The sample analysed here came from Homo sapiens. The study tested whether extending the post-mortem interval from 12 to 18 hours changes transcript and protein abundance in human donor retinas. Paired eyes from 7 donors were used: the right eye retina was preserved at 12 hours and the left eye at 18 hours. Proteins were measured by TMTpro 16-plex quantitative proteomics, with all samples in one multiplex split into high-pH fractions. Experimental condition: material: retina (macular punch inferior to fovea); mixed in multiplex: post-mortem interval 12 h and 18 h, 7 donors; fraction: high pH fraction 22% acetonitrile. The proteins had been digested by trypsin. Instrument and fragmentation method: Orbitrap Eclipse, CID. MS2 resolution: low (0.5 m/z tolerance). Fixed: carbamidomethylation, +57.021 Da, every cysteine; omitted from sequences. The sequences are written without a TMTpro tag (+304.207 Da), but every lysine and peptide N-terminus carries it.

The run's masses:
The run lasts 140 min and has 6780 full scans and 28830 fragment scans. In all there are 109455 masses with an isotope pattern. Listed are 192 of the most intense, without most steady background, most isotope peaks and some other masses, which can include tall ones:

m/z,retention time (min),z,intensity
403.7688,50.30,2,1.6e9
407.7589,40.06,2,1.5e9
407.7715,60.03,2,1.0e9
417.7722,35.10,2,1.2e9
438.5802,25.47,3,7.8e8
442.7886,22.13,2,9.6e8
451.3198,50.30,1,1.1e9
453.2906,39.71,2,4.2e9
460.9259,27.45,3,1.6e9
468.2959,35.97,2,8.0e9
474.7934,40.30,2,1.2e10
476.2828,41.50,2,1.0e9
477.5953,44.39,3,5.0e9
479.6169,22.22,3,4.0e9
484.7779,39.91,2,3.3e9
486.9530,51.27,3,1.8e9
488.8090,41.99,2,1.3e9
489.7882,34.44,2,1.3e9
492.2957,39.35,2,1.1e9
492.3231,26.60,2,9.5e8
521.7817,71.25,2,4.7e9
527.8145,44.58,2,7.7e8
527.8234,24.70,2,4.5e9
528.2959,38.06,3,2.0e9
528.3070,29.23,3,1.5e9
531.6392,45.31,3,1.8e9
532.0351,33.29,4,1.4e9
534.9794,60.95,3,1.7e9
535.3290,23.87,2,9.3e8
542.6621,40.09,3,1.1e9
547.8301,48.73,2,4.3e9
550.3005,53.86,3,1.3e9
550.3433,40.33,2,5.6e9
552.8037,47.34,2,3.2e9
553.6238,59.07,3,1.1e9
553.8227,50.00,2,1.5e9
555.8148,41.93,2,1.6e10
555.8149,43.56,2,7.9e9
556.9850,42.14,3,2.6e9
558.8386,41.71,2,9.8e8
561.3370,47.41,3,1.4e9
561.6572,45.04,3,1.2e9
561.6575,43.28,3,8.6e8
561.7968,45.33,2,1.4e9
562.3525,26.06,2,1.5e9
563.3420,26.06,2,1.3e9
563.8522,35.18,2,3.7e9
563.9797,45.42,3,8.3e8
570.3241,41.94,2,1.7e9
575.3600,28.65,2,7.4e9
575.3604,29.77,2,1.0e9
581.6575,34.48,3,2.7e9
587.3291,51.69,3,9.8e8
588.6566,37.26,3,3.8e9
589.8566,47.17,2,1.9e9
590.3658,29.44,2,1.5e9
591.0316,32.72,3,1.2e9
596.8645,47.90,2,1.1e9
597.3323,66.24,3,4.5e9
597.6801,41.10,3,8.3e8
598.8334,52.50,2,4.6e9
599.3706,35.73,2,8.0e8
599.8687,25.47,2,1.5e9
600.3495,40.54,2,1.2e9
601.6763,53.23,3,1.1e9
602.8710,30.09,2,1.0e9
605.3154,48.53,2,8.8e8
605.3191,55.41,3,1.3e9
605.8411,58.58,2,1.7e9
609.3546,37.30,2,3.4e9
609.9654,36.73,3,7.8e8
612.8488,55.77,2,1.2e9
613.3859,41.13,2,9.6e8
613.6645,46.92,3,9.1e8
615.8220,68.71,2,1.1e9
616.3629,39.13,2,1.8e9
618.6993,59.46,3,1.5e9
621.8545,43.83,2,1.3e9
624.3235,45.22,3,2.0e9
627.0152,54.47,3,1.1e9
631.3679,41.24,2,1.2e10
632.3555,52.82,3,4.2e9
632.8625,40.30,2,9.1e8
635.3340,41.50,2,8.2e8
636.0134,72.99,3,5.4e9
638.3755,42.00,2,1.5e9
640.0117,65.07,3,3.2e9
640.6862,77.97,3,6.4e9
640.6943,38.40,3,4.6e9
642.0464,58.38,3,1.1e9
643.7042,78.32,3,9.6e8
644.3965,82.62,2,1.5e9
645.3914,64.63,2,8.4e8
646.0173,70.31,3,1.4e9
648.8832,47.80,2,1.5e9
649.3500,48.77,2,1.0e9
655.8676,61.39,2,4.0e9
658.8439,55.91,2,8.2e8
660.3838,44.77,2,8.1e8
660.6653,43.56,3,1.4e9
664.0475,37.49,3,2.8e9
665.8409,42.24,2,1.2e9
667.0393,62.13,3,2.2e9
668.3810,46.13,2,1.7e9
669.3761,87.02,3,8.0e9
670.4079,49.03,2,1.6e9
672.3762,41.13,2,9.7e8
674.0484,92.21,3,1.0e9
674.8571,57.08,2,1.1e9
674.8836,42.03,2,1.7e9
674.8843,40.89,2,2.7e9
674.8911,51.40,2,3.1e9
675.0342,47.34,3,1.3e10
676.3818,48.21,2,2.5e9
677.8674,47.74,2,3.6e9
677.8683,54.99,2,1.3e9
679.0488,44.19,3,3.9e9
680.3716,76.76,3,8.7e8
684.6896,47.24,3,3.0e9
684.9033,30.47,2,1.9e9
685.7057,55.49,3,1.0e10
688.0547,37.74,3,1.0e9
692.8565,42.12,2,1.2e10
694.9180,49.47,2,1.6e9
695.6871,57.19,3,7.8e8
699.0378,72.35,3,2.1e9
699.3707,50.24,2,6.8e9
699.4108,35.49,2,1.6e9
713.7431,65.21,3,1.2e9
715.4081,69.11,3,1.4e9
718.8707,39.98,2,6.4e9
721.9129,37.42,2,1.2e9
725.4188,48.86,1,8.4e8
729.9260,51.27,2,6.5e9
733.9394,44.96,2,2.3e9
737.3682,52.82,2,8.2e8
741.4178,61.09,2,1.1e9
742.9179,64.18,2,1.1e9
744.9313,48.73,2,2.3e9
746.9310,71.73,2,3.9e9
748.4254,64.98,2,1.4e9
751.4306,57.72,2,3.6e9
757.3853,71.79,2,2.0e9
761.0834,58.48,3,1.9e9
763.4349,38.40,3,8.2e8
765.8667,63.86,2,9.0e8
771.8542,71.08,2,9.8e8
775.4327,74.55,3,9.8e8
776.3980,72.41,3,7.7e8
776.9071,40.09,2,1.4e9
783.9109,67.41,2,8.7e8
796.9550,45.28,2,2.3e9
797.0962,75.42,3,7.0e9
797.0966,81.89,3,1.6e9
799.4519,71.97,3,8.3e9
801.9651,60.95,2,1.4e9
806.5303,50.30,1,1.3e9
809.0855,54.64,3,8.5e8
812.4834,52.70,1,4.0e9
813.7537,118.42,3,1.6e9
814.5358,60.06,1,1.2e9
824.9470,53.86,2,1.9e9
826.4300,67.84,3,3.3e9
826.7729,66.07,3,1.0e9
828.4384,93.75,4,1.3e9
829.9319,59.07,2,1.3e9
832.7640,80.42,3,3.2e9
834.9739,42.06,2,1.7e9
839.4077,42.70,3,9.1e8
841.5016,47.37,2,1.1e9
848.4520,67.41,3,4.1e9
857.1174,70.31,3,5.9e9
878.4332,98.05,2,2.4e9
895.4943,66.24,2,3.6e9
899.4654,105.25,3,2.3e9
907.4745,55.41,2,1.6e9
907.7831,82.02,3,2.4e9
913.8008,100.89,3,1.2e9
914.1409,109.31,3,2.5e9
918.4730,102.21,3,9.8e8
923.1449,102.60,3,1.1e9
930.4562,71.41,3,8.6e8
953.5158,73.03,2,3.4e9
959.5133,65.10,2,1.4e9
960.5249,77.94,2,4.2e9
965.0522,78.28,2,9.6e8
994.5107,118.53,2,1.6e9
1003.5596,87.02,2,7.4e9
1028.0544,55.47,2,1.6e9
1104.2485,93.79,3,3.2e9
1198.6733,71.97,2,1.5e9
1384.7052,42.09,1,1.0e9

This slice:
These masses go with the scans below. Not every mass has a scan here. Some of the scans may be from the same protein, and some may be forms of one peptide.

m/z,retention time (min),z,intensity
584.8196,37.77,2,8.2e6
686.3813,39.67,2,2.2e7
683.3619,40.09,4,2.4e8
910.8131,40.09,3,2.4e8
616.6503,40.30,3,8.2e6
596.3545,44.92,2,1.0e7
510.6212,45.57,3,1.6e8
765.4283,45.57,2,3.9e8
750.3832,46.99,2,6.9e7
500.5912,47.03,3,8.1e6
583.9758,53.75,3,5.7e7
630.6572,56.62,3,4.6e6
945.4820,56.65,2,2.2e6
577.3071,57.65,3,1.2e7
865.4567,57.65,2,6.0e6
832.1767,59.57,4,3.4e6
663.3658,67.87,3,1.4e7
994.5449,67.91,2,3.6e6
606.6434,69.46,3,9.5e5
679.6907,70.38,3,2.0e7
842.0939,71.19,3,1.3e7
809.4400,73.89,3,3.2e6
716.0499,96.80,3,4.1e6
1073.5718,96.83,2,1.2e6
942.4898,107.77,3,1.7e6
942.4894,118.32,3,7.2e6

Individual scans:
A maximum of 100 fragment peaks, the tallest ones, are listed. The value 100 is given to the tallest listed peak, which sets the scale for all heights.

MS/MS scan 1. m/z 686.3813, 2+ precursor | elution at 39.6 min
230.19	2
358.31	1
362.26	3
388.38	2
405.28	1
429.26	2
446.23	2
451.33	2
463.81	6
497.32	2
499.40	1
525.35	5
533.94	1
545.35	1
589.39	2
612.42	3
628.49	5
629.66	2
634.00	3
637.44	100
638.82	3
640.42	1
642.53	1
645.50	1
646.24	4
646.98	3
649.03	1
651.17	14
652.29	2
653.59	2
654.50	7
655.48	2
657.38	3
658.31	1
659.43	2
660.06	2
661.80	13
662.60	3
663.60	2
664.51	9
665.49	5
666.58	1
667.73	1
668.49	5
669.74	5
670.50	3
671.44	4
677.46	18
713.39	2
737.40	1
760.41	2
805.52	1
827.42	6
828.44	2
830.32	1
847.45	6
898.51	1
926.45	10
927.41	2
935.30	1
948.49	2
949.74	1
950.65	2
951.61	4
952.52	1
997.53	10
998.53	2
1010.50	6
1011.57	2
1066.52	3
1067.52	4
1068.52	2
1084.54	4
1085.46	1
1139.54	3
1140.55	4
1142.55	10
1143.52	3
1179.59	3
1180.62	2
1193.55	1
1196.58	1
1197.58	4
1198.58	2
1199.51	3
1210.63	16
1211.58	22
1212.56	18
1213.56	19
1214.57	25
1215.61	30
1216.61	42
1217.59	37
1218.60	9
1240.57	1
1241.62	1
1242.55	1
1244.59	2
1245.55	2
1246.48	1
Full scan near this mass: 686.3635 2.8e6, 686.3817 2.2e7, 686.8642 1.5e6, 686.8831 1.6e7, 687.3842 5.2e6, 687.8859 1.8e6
Peak annotations: y4 446.23 | y7 +TNV 760.41 | y8 +S 847.45 | y9 +Y 1010.50 | b1 +G 362.26 | b2 +Y 525.35 | b3 +S 612.42 | b5 +TN 827.42 | b6 +V 926.45 | b7 +A 997.53 | b8 +S 1084.54 | b9 +L 1197.58 | b8-H2O 1066.52 | b8-NH3 1067.52 | b9-H2O 1179.59 | a2 497.32 | p-H2O++ 677.46 | b5 isotope 828.44 | b6 isotope 927.41 | b7 isotope 998.53 | y9 isotope 1011.57 | b8-NH3 isotope 1068.52 | b8 isotope 1085.46 | b9 isotope 1198.58
Candidate: GYSTNVASLR
Probability correct: 90%

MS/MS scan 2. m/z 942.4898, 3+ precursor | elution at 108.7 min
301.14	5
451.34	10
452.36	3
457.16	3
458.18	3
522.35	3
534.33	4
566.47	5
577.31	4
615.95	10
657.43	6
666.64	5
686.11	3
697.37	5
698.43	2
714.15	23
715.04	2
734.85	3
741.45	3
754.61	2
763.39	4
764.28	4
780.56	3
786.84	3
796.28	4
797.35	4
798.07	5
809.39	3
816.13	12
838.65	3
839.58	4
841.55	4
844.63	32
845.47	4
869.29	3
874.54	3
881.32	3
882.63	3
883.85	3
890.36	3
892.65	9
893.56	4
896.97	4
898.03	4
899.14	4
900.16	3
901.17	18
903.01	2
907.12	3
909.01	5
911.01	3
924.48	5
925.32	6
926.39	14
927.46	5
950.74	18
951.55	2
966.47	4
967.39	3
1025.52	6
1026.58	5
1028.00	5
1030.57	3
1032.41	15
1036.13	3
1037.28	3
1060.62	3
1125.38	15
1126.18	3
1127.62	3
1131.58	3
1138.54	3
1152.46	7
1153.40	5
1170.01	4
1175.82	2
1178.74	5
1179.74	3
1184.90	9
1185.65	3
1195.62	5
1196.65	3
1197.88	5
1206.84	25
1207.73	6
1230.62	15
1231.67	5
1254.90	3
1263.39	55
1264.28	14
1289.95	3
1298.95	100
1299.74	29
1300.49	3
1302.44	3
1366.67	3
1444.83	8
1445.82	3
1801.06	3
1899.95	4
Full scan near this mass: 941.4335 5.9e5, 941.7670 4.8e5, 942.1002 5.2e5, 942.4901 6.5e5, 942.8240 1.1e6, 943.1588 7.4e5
Peak annotations: y3 +APN 301.14 | y5 +YL 577.31 | y7 +DA 763.39 | y8 +Y 926.39 | y9 +V 1025.52 | y10 +L 1138.54 | y11 +G 1195.62 | b6 874.54 | b8 +AD 1060.62 | b9 +A 1131.58 | b10 +V 1230.62 | b10++ 615.95 | b12 +TL 1444.83 | b13++ +D 780.56 | b14++ +A 816.13 | b15++ +G 844.63 | b16 +L 1801.06 | b16++ 901.17 | b17 +V 1899.95 | b17++ 950.74 | b20++ +YDA 1125.38 | b21++ +Y 1206.84 | b22++ +L 1263.39 | b23++ +A 1298.95 | b12-H2O++ 714.15 | y9 isotope 1026.58 | y11 isotope 1196.65 | b10 isotope 1231.67 | b12 isotope 1445.82
Candidate: AIAANEADAVTLDAGLVYDAYLAPN
Probability correct: 90%

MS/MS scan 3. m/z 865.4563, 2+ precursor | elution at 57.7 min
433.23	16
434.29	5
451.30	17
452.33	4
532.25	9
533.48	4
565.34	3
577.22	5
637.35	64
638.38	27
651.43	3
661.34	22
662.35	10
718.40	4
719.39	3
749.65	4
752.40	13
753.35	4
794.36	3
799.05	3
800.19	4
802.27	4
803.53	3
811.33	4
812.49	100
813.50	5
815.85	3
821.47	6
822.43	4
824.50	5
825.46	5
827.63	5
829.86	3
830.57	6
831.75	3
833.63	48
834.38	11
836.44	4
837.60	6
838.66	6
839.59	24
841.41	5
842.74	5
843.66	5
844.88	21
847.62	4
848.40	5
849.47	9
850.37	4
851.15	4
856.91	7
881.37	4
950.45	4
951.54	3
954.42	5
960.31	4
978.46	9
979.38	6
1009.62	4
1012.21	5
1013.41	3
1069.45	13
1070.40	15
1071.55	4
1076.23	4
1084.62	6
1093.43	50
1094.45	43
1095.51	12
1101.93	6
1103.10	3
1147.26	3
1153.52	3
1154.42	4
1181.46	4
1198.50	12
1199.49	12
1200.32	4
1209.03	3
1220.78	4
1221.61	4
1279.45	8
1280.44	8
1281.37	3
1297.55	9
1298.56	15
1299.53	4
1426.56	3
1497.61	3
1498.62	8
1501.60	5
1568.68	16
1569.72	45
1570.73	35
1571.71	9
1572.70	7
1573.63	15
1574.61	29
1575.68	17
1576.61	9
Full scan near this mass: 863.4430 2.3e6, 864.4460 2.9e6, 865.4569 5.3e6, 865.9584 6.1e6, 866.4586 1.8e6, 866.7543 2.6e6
Peak annotations: y1 +K 451.30 | y2 +W 637.35 | y3 +D 752.40 | y4 +E 881.37 | y6 +GM 1069.45 | y7 +E 1198.50 | y8 +V 1297.55 | b1 +Q 433.23 | b2 +V 532.25 | b3 +E 661.34 | b4 +G 718.40 | b5 +M 849.47 | b6 +E 978.46 | b7 +D 1093.43 | y7-NH3 1181.46 | a6 950.45 | y1 isotope 452.33 | y2 isotope 638.38 | b3 isotope 662.35 | y3 isotope 753.35 | b5 isotope 850.37 | b6 isotope 979.38 | b7 isotope 1094.45
Candidate: QVEGMEDWK
Probability correct: 99%

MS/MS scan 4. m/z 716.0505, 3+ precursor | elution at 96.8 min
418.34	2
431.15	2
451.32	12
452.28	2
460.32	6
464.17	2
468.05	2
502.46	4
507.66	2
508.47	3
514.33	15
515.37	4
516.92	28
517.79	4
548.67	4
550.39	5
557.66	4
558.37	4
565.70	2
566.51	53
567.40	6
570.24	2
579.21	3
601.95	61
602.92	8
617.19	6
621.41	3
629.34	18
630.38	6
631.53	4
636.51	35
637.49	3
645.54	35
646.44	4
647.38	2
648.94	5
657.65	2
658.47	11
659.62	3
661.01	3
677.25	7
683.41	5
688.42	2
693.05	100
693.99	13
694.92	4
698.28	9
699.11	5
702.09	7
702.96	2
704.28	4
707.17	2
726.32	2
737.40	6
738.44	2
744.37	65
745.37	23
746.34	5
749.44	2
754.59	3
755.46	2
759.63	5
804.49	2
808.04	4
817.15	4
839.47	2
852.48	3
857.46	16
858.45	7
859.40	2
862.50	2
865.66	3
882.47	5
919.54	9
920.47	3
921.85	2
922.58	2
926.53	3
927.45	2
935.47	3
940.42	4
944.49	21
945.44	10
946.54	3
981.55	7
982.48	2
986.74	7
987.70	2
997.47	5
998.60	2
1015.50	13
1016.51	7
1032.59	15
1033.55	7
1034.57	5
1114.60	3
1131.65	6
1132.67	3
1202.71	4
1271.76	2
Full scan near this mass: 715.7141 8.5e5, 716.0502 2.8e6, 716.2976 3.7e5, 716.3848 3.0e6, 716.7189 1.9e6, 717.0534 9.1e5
Peak annotations: y4 514.33 | y5 +D 629.34 | y6 +D 744.37 | y7 +L 857.46 | y8 +S 944.49 | y9 +A 1015.50 | y10 +V 1114.60 | b1 +L 418.34 | b4 +WEE 862.50 | b5 +G 919.54 | b6 +I 1032.59 | b6++ 516.92 | b7 +V 1131.65 | b7++ 566.51 | b8 +A 1202.71 | b8++ 601.95 | b9++ +S 645.54 | b9-H2O 1271.76 | b9-H2O++ 636.51 | b10-H2O++ 693.05 | y4 isotope 515.37 | y5 isotope 630.38 | y6 isotope 745.37 | y7 isotope 858.45 | b5 isotope 920.47 | y8 isotope 945.44 | y9 isotope 1016.51 | b6 isotope 1033.55 | b7 isotope 1132.67
Candidate: LWEEGIVASLDDPLER
Probability correct: 99%

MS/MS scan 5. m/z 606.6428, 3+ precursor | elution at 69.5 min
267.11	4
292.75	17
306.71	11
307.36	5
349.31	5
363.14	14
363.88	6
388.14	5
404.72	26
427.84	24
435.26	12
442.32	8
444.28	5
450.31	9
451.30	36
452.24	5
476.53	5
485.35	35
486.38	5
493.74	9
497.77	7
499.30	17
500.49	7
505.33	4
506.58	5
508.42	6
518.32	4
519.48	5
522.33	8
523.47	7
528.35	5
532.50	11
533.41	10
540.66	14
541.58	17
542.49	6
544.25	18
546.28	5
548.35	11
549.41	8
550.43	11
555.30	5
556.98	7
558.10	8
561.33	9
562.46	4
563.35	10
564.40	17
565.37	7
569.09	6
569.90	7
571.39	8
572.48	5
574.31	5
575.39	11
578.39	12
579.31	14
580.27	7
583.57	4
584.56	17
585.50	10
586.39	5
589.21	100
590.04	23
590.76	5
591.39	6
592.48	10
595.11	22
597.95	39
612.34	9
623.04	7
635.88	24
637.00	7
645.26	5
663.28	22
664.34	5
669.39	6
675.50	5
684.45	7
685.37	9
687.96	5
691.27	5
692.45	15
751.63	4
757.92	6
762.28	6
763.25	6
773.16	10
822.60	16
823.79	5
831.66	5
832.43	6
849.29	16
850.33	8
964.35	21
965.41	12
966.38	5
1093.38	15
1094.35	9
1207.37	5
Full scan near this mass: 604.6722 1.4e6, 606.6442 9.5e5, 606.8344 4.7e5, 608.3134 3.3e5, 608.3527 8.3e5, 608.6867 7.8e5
Peak annotations: y3 +MER 435.26 | y4 +L 548.35 | y5 +D 663.28 | y6 +W 849.29 | y7 +D 964.35 | y8 +E 1093.38 | b1 +H 442.32 | b2 +G 499.30 | b3 +I 612.34 | b3++ 306.71 | b4++ +I 363.14 | b5++ +E 427.84 | b6++ +D 485.35 | b7++ +W 578.39 | b8++ +D 635.88 | b9++ +L 692.45 | b10++ +M 757.92 | b11++ +E 822.60 | y5-H2O 645.26 | b2 isotope 500.49 | y5 isotope 664.34 | y6 isotope 850.33 | y7 isotope 965.41 | y8 isotope 1094.35
Candidate: HGIIEDWDLMER
Probability correct: 99%

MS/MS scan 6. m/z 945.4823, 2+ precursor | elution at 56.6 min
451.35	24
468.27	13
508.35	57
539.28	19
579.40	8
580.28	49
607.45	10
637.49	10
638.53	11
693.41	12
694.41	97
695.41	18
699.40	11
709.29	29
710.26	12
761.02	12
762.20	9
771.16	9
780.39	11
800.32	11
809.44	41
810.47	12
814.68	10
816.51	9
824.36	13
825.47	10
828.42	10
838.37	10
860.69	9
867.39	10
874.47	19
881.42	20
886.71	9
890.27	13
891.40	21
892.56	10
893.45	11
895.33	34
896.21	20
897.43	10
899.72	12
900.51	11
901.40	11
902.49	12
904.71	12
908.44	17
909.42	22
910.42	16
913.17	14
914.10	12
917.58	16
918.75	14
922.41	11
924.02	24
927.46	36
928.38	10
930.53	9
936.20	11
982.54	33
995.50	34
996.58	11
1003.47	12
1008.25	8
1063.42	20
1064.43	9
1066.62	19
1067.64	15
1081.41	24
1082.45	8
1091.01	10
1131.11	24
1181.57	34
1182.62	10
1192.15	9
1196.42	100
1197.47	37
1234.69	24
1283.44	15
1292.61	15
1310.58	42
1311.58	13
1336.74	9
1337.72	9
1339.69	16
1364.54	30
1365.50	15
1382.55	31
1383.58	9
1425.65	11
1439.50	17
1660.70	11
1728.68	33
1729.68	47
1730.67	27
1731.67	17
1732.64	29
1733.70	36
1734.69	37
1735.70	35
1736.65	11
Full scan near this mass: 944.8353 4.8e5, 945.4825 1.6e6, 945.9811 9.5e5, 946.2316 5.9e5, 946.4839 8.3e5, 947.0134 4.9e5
Peak annotations: y1 +K 451.35 | y2 +G 508.35 | y3 +V 607.45 | y4 +S 694.41 | y5 +N(+0.98) 809.44 | y6 +V 908.44 | y7 +S 995.50 | y8 +W 1181.57 | y9 +E 1310.58 | y10 +D 1425.65 | b2 +CD 580.28 | b3 +E 709.29 | b4 +W 895.33 | b6 +SV 1081.41 | b7 +N(+0.98) 1196.42 | b8 +S 1283.44 | b9 +V 1382.55 | y9-H2O 1292.61 | b6-H2O 1063.42 | b9-H2O 1364.54 | a4 867.39 | y4 isotope 695.41 | b3 isotope 710.26 | y5 isotope 810.47 | b4 isotope 896.21 | y7 isotope 996.58 | b6-H2O isotope 1064.43 | b6 isotope 1082.45 | y8 isotope 1182.62 | b7 isotope 1197.47 | y9 isotope 1311.58 | b9-H2O isotope 1365.50 | b9 isotope 1383.58
Candidate: CDEWSVN(+0.98)SVGK
Probability correct: 99%

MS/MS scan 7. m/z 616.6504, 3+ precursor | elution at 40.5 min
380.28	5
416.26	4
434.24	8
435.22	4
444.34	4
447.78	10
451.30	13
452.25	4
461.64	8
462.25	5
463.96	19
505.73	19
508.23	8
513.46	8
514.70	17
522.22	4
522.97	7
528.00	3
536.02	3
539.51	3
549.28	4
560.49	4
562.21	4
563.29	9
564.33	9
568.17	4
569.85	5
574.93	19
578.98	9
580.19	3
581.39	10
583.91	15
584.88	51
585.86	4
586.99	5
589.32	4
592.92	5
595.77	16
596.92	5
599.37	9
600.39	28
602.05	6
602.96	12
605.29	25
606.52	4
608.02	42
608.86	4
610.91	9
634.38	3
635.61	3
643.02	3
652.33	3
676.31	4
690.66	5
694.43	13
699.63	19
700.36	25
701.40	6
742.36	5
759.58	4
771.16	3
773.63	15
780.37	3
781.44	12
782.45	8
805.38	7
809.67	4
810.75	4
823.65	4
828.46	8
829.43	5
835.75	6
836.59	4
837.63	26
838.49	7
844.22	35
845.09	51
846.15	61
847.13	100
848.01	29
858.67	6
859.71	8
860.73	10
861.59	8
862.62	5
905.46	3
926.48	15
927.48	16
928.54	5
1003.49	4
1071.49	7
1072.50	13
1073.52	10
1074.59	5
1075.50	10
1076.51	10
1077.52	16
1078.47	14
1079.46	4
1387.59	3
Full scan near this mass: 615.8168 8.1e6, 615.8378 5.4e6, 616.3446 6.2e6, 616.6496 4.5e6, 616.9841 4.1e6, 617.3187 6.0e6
Peak annotations: y5 700.36 | y7 +PE 926.48 | y7++ 463.96 | y11 1387.59 | y11++ 694.43 | b4 759.58 | b7++ +YPE 574.93 | b10++ +SYF 773.63 | b11++ +Q 837.63 | y8-NH3 1072.50 | b5-NH3 905.46 | p-H2O+++ 610.91 | y5 isotope 701.40 | y8-NH3 isotope 1073.52
Candidate: RPSNYPESYFQR
Probability correct: 99%

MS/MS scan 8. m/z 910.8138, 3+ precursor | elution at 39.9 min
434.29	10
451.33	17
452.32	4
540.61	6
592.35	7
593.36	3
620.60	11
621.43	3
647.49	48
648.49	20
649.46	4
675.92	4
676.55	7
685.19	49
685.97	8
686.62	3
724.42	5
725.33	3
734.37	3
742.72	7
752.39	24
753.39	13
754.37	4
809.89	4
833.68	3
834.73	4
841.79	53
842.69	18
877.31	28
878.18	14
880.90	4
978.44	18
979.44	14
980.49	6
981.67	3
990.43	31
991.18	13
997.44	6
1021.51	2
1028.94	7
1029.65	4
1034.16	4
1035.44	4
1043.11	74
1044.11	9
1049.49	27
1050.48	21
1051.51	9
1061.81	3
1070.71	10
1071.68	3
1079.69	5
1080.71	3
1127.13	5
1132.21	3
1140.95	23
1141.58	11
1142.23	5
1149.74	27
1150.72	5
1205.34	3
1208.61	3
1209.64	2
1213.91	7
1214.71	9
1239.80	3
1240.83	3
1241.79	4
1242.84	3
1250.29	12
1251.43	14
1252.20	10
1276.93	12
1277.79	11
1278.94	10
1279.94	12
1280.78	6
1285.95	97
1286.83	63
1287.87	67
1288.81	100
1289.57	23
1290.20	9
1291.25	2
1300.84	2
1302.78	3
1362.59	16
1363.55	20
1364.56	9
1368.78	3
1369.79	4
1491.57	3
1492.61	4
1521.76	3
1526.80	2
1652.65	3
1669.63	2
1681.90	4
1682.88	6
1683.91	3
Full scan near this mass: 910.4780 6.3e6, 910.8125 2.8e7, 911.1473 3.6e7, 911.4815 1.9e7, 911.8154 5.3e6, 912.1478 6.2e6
Peak annotations: y1 +K 451.33 | y3 +PV 647.49 | y4 +K 1079.69 | y5 +C 1239.80 | y5++ 620.60 | y6 +E 1368.78 | y6++ 685.19 | y9 +PTD 1681.90 | y9++ 841.79 | y10++ +A 877.31 | y12++ +PE 990.43 | b1 +E 434.29 | b3 +GT 592.35 | b4 +C 752.39 | b6 +PE 978.44 | b7 +A 1049.49 | b10 +PTD 1362.59 | b11 +E 1491.57 | b4-H2O 734.37 | a7 1021.51 | y1 isotope 452.32 | b3 isotope 593.36 | y3 isotope 648.49 | b4 isotope 753.39 | b6 isotope 979.44 | b7 isotope 1050.48 | y4 isotope 1080.71 | y5 isotope 1240.83
Candidate: EGTCPEAPTDECKPVK
Probability correct: 99%

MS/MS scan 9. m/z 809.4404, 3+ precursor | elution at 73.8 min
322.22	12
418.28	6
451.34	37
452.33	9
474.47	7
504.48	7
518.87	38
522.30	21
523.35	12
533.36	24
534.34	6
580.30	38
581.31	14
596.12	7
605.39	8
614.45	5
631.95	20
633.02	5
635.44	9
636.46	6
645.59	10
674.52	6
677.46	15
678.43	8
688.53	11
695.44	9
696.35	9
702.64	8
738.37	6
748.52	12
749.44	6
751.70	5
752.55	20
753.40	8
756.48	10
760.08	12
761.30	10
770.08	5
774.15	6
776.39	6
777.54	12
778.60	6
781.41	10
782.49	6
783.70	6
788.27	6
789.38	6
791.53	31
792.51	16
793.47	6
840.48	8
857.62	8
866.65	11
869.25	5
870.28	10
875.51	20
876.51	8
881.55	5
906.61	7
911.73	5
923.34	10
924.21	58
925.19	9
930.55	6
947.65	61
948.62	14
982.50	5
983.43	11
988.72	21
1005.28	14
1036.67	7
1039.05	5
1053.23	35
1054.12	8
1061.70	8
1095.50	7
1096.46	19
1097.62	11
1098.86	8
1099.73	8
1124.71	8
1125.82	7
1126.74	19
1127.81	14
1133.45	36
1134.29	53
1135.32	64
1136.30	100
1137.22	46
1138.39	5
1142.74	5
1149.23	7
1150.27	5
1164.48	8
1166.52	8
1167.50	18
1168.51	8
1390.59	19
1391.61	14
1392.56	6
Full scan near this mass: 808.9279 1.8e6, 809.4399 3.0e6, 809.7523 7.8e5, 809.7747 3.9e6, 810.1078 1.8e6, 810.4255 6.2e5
Peak annotations: y2 +FR 322.22 | y3 +E 451.34 | y4 +E 580.30 | y5 +D 695.44 | y7 +DL 923.34 | y9 +LQ 1164.48 | y11 +PE 1390.59 | y13++ +AK 947.65 | y14++ +D 1005.28 | b1 +L 418.28 | b2 +D 533.36 | b4 +AK 1036.67 | b4++ 518.87 | b6++ +PE 631.95 | b7++ +L 688.53 | b8++ +Q 752.55 | b10++ +DL 866.65 | b11++ +D 924.21 | b12++ +E 988.72 | b13++ +E 1053.23 | b14++ +F 1126.74 | y3 isotope 452.33 | b2 isotope 534.34 | y4 isotope 581.31 | y11 isotope 1391.61
Candidate: LDAKPELQDLDEEFR
Probability correct: 99%

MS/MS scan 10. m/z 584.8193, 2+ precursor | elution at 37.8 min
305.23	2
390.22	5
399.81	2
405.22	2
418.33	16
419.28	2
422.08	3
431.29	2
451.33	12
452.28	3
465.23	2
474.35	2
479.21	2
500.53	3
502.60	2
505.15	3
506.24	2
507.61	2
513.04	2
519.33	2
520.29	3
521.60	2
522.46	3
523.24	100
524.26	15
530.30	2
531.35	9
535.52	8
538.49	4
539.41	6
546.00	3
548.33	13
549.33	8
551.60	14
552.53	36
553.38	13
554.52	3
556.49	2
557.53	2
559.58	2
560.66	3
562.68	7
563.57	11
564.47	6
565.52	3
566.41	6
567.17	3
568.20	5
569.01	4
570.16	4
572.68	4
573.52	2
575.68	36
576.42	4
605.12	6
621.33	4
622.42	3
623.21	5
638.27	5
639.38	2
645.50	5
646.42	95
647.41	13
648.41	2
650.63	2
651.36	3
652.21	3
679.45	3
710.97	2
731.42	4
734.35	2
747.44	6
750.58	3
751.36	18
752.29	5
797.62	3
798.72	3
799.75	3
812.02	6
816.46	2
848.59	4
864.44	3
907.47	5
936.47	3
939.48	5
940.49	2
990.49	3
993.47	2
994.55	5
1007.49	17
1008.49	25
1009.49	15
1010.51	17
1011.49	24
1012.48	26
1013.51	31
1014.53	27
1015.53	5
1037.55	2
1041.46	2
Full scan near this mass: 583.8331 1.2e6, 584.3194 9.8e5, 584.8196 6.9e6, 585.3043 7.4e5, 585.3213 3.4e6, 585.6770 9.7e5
Peak annotations: y4 523.24 | y5 +D 638.27 | y6 +L 751.36 | b1 +L 418.33 | b2 +L 531.35 | b3 +D 646.42 | b4 +T 747.44 | b5 +C 907.47 | b6 +S 994.55 | y6-NH3 734.35 | a1 390.22 | p-H2O++ 575.68 | b1 isotope 419.28 | y4 isotope 524.26 | y5 isotope 639.38 | b3 isotope 647.41 | y6 isotope 752.29
Candidate: LLDTCSR
Probability correct: 85%
Lower-ranked matches: ILDTCSR (15%)

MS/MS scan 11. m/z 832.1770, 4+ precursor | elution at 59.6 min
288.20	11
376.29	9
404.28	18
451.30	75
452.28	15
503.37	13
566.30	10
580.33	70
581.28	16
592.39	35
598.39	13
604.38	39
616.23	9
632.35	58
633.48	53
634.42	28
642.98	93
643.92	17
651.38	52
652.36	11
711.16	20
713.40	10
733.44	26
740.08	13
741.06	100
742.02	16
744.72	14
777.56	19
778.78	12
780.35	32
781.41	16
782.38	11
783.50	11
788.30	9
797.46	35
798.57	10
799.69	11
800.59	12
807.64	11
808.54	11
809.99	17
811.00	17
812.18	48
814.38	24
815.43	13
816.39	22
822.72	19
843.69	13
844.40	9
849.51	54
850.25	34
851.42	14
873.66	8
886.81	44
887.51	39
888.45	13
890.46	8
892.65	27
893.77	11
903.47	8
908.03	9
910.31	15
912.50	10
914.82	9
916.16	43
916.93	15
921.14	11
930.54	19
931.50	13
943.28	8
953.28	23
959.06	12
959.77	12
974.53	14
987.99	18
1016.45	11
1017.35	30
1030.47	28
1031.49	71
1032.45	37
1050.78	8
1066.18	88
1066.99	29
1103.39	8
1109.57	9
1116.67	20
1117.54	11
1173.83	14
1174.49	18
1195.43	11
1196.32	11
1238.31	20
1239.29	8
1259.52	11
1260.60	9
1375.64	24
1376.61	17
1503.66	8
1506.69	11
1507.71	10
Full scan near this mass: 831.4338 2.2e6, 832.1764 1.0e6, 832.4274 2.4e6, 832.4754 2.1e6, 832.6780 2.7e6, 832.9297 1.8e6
Peak annotations: y1 +K 451.30 | y2 +E 580.33 | y3 +A 651.38 | y4 +E 780.35 | y8 1195.43 | y8++ 598.39 | y12++ 777.56 | b1 +A 376.29 | b8++ 592.39 | b9++ +T 642.98 | b11++ +PV 741.06 | b12++ +Y 822.72 | b13++ +E 886.81 | b14++ +S 930.54 | b15++ +N(+0.98) 987.99 | b16++ +G 1016.45 | b17++ +V 1066.18 | b18++ +T 1116.67 | b20++ or y20-H2O++ 1238.31 | y1 isotope 452.28 | y2 isotope 581.28 | y3 isotope 652.36 | y4 isotope 781.41
Candidate: AIALCHNVTPVYESN(+0.98)GVTDQAEAEK
Probability correct: 90%

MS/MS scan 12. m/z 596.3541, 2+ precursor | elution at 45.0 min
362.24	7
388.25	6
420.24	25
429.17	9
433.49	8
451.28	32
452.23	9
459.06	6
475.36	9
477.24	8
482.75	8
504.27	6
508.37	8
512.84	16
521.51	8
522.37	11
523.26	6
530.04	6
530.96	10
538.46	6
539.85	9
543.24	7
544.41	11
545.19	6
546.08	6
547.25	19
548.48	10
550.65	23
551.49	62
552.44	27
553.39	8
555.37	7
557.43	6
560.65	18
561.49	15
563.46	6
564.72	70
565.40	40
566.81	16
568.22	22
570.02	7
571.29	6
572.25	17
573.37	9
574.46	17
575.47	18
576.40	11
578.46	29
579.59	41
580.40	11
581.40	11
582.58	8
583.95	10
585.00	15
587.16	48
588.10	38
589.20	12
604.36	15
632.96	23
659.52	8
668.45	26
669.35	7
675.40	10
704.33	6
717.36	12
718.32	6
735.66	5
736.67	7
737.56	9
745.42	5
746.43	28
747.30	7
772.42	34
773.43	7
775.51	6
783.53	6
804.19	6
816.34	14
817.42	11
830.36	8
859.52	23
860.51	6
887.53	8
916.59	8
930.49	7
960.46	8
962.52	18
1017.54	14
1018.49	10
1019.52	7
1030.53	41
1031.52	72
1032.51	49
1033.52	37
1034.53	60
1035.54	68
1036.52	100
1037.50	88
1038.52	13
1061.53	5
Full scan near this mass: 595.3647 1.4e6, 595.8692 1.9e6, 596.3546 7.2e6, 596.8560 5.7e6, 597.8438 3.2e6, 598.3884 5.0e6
Peak annotations: y7 717.36 | y8 +I 830.36 | b1 +G 362.24 | b2 +I 475.36 | b3 +E 604.36 | b4 +A 675.40 | b5 +A 746.43 | b6 +L 859.52 | b7 +G 916.59 | b8 +T 1017.54 | y6-NH3 571.29 | p-H2O++ 587.16 | y7 isotope 718.32 | b5 isotope 747.30 | b6 isotope 860.51 | b8 isotope 1018.49
Candidate: GIEAALGTR
Probability correct: 90%

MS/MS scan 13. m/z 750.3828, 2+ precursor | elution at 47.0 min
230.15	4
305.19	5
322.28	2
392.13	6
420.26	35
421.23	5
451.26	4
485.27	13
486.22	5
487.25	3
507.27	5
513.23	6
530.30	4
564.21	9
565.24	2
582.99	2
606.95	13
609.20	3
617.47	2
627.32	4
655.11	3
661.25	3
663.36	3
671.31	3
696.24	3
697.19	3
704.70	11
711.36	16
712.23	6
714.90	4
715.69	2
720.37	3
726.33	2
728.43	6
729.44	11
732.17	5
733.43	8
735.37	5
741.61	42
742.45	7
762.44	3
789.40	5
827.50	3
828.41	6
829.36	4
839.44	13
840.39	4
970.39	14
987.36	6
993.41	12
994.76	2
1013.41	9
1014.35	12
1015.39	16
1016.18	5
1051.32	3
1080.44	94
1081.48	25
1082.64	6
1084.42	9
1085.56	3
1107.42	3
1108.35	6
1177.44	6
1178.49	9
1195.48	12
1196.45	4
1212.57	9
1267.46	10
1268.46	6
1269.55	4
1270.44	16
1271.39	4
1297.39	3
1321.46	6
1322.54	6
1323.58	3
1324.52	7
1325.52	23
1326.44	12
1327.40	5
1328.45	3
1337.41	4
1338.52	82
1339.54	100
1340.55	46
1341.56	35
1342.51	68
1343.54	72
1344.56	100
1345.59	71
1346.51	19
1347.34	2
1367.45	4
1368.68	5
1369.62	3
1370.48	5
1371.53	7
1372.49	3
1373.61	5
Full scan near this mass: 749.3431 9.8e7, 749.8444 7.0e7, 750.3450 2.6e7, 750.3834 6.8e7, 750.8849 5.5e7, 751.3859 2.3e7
Peak annotations: y4 530.30 | y5 +M 661.25 | y6 +Q 789.40 | y8 +GF 993.41 | y9 +S 1080.44 | b1 +D 420.26 | b2 +S 507.27 | b3 +G 564.21 | b4 +F 711.36 | b5 +Q 839.44 | b6 +M 970.39 | b7 +N 1084.42 | b8 +Q 1212.57 | b9 +L 1325.52 | y4-NH3 513.23 | b8-NH3 1195.48 | a1 392.13 | p-H2O++ 741.61 | b1 isotope 421.23 | b3 isotope 565.24 | b4 isotope 712.23 | b5 isotope 840.39 | y9 isotope 1081.48 | b7 isotope 1085.56 | b8-NH3 isotope 1196.45 | b9 isotope 1326.44
Candidate: DSGFQMNQLR
Probability correct: 99%

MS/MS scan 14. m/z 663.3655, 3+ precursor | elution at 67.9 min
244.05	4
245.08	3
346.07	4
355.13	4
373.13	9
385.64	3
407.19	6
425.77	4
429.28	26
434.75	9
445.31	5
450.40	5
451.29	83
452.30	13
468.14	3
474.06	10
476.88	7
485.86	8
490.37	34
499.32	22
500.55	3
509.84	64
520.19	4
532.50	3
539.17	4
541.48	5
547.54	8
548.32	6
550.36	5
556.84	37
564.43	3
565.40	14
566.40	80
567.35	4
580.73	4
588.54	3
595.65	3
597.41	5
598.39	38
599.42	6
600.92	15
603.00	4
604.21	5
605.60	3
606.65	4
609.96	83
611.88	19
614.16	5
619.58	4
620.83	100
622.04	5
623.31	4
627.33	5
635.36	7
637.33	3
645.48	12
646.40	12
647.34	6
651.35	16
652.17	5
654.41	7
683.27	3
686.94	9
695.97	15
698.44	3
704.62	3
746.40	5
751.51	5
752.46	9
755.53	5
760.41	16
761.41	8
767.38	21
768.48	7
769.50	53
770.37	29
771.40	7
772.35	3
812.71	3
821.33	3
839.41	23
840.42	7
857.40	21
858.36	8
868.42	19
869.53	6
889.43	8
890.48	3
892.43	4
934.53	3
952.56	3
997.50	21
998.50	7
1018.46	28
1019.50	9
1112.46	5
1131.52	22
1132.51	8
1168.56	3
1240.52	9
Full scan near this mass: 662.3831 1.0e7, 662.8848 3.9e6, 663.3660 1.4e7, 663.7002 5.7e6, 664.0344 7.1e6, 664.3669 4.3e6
Peak annotations: y1 +K 451.29 | y2 +F 598.39 | y4 +N(+0.98)G 770.37 | y5 +S 857.40 | y5++ 429.28 | y6++ +L 485.86 | y7++ +E 550.36 | b3 +LEV 646.40 | b5 +DQ 889.43 | b6 +E 1018.46 | b6++ 509.84 | b7 +L 1131.52 | b7++ 566.40 | b8++ +S 609.96 | b10++ +N(+0.98)G 695.97 | b11++ +F 769.50 | y3-H2O 637.33 | y4-H2O 752.46 | y5-H2O 839.41 | b8-H2O++ 600.92 | b10-H2O++ 686.94 | b11-H2O++ 760.41 | y1 isotope 452.30 | y2 isotope 599.42 | b3 isotope 647.34 | y4 isotope 771.40 | y5 isotope 858.36 | b5 isotope 890.48 | b6 isotope 1019.50 | b7 isotope 1132.51
Candidate: LEVDQELSN(+0.98)GFK
Probability correct: 98%

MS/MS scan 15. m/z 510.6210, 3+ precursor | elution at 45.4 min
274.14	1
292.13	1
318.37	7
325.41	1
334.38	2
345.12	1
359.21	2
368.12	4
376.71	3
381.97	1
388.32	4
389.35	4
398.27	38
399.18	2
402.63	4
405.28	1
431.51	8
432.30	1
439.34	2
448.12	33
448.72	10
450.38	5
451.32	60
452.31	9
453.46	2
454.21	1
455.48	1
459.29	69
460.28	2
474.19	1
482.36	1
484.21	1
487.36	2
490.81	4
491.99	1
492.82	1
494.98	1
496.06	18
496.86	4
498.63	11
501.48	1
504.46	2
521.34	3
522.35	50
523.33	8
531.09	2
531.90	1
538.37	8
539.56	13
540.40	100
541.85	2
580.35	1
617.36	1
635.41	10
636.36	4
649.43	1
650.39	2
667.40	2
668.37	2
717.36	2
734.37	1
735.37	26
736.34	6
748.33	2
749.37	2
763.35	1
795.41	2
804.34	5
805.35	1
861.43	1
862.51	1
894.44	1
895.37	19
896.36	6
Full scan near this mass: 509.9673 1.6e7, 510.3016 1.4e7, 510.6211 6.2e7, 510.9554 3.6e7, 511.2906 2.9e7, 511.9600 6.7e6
Peak annotations: y1 +K 451.32 | y2 +A 522.35 | y3 +L 635.41 | y3++ 318.37 | y4 +C 795.41 | y4++ 398.27 | y6++ +TV 498.63 | b4 735.37 | b4++ 368.12 | b5 +C 895.37 | b7++ +LA 540.40 | b5++ or y5++ 448.12 | y1 isotope 452.31 | y2 isotope 523.33 | b4 isotope 736.34 | b5 isotope 896.36
Candidate: DDTVCLAK
Probability correct: 99%

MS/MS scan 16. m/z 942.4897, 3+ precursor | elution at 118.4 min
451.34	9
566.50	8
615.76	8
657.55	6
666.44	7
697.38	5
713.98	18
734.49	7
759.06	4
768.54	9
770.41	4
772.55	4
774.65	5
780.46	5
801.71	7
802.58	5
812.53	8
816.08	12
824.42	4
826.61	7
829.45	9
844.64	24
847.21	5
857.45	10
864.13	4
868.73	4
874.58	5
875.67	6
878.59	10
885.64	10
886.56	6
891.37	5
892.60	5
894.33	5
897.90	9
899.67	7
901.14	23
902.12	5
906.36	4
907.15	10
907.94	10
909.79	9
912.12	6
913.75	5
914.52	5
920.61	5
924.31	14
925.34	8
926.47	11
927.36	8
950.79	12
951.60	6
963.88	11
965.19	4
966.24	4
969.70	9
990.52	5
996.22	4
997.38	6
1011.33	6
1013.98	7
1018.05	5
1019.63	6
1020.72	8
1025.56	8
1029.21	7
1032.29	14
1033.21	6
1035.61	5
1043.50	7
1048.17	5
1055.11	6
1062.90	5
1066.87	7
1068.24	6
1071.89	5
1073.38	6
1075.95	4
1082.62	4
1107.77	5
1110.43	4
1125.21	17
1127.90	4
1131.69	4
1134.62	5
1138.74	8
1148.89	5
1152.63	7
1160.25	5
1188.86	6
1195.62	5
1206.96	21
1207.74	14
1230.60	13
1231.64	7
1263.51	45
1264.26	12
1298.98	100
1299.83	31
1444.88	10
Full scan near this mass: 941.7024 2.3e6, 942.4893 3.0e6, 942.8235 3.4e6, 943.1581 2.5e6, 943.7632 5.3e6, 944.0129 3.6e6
Same precursor as scan 2, but 10 min later. The peaks in common include scan 2's b20++, b21++, b22++, b23++, y8, y9, y10 and y11.
Peak annotations: y8 926.47 | y9 +V 1025.56 | y10 +L 1138.74 | y11 +G 1195.62 | b6 874.58 | b9 +ADA 1131.69 | b9++ 566.50 | b10 +V 1230.60 | b12 +TL 1444.88 | b14++ +DA 816.08 | b15++ +G 844.64 | b16++ +L 901.14 | b17++ +V 950.79 | b18++ +Y 1032.29 | b20++ +DA 1125.21 | b21++ +Y 1206.96 | b22++ +L 1263.51 | b23++ +A 1298.98 | b6-NH3 857.45 | b12-H2O++ 713.98 | y8 isotope 927.36 | b10 isotope 1231.64
Candidate: AIAANEADAVTLDAGLVYDAYLAPN
Probability correct: 90%

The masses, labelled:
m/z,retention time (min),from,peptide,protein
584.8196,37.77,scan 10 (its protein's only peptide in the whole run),LLDTCSR,GRM6 (or a close relative) (rests on one peptide)
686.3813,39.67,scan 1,GYSTNVASLR,TULP1
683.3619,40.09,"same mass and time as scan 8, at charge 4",EGTCPEAPTDECKPVK,TF
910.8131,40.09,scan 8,EGTCPEAPTDECKPVK,TF
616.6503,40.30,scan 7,RPSNYPESYFQR,WASHC5
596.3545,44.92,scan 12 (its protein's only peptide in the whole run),GIEAALGTR,ADCK1 (rests on one peptide)
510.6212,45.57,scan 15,DDTVCLAK,TF
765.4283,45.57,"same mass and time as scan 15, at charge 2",DDTVCLAK,TF
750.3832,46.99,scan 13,DSGFQMNQLR,TF
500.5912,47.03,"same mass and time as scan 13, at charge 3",DSGFQMNQLR,TF
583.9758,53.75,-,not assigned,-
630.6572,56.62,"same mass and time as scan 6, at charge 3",CDEWSVN(+0.98)SVGK,TF
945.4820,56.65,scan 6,CDEWSVN(+0.98)SVGK,TF
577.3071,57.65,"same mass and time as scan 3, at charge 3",QVEGMEDWK,AZGP1
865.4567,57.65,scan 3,QVEGMEDWK,AZGP1
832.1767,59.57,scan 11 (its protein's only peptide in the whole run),AIALCHNVTPVYESN(+0.98)GVTDQAEAEK,ATP9A (rests on one peptide)
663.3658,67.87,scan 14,LEVDQELSN(+0.98)GFK,TOR1AIP1
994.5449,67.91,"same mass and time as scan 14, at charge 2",LEVDQELSN(+0.98)GFK,TOR1AIP1
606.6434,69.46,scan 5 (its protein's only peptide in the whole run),HGIIEDWDLMER,ACTR3B (rests on one peptide)
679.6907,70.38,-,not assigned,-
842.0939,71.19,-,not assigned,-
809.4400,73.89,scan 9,LDAKPELQDLDEEFR,WASHC5
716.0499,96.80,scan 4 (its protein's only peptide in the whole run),LWEEGIVASLDDPLER,LACTBL1 (rests on one peptide)
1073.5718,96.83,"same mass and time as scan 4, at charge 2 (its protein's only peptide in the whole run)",LWEEGIVASLDDPLER,LACTBL1 (rests on one peptide)
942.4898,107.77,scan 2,AIAANEADAVTLDAGLVYDAYLAPN,TF
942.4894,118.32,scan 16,AIAANEADAVTLDAGLVYDAYLAPN,TF

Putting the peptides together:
- Scans 2, 6, 8, 13, 15 and 16: 5 peptides of Serotransferrin (TF, P02787). These scans cover residues 70-94, 123-132, 347-362, 374-384 and 652-659 of its 698 residues.
- Scans 7 and 9: 2 peptides of WASH complex subunit 5 (WASHC5, Q12768). These scans cover residues 71-85 and 203-214 of its 1159 residues.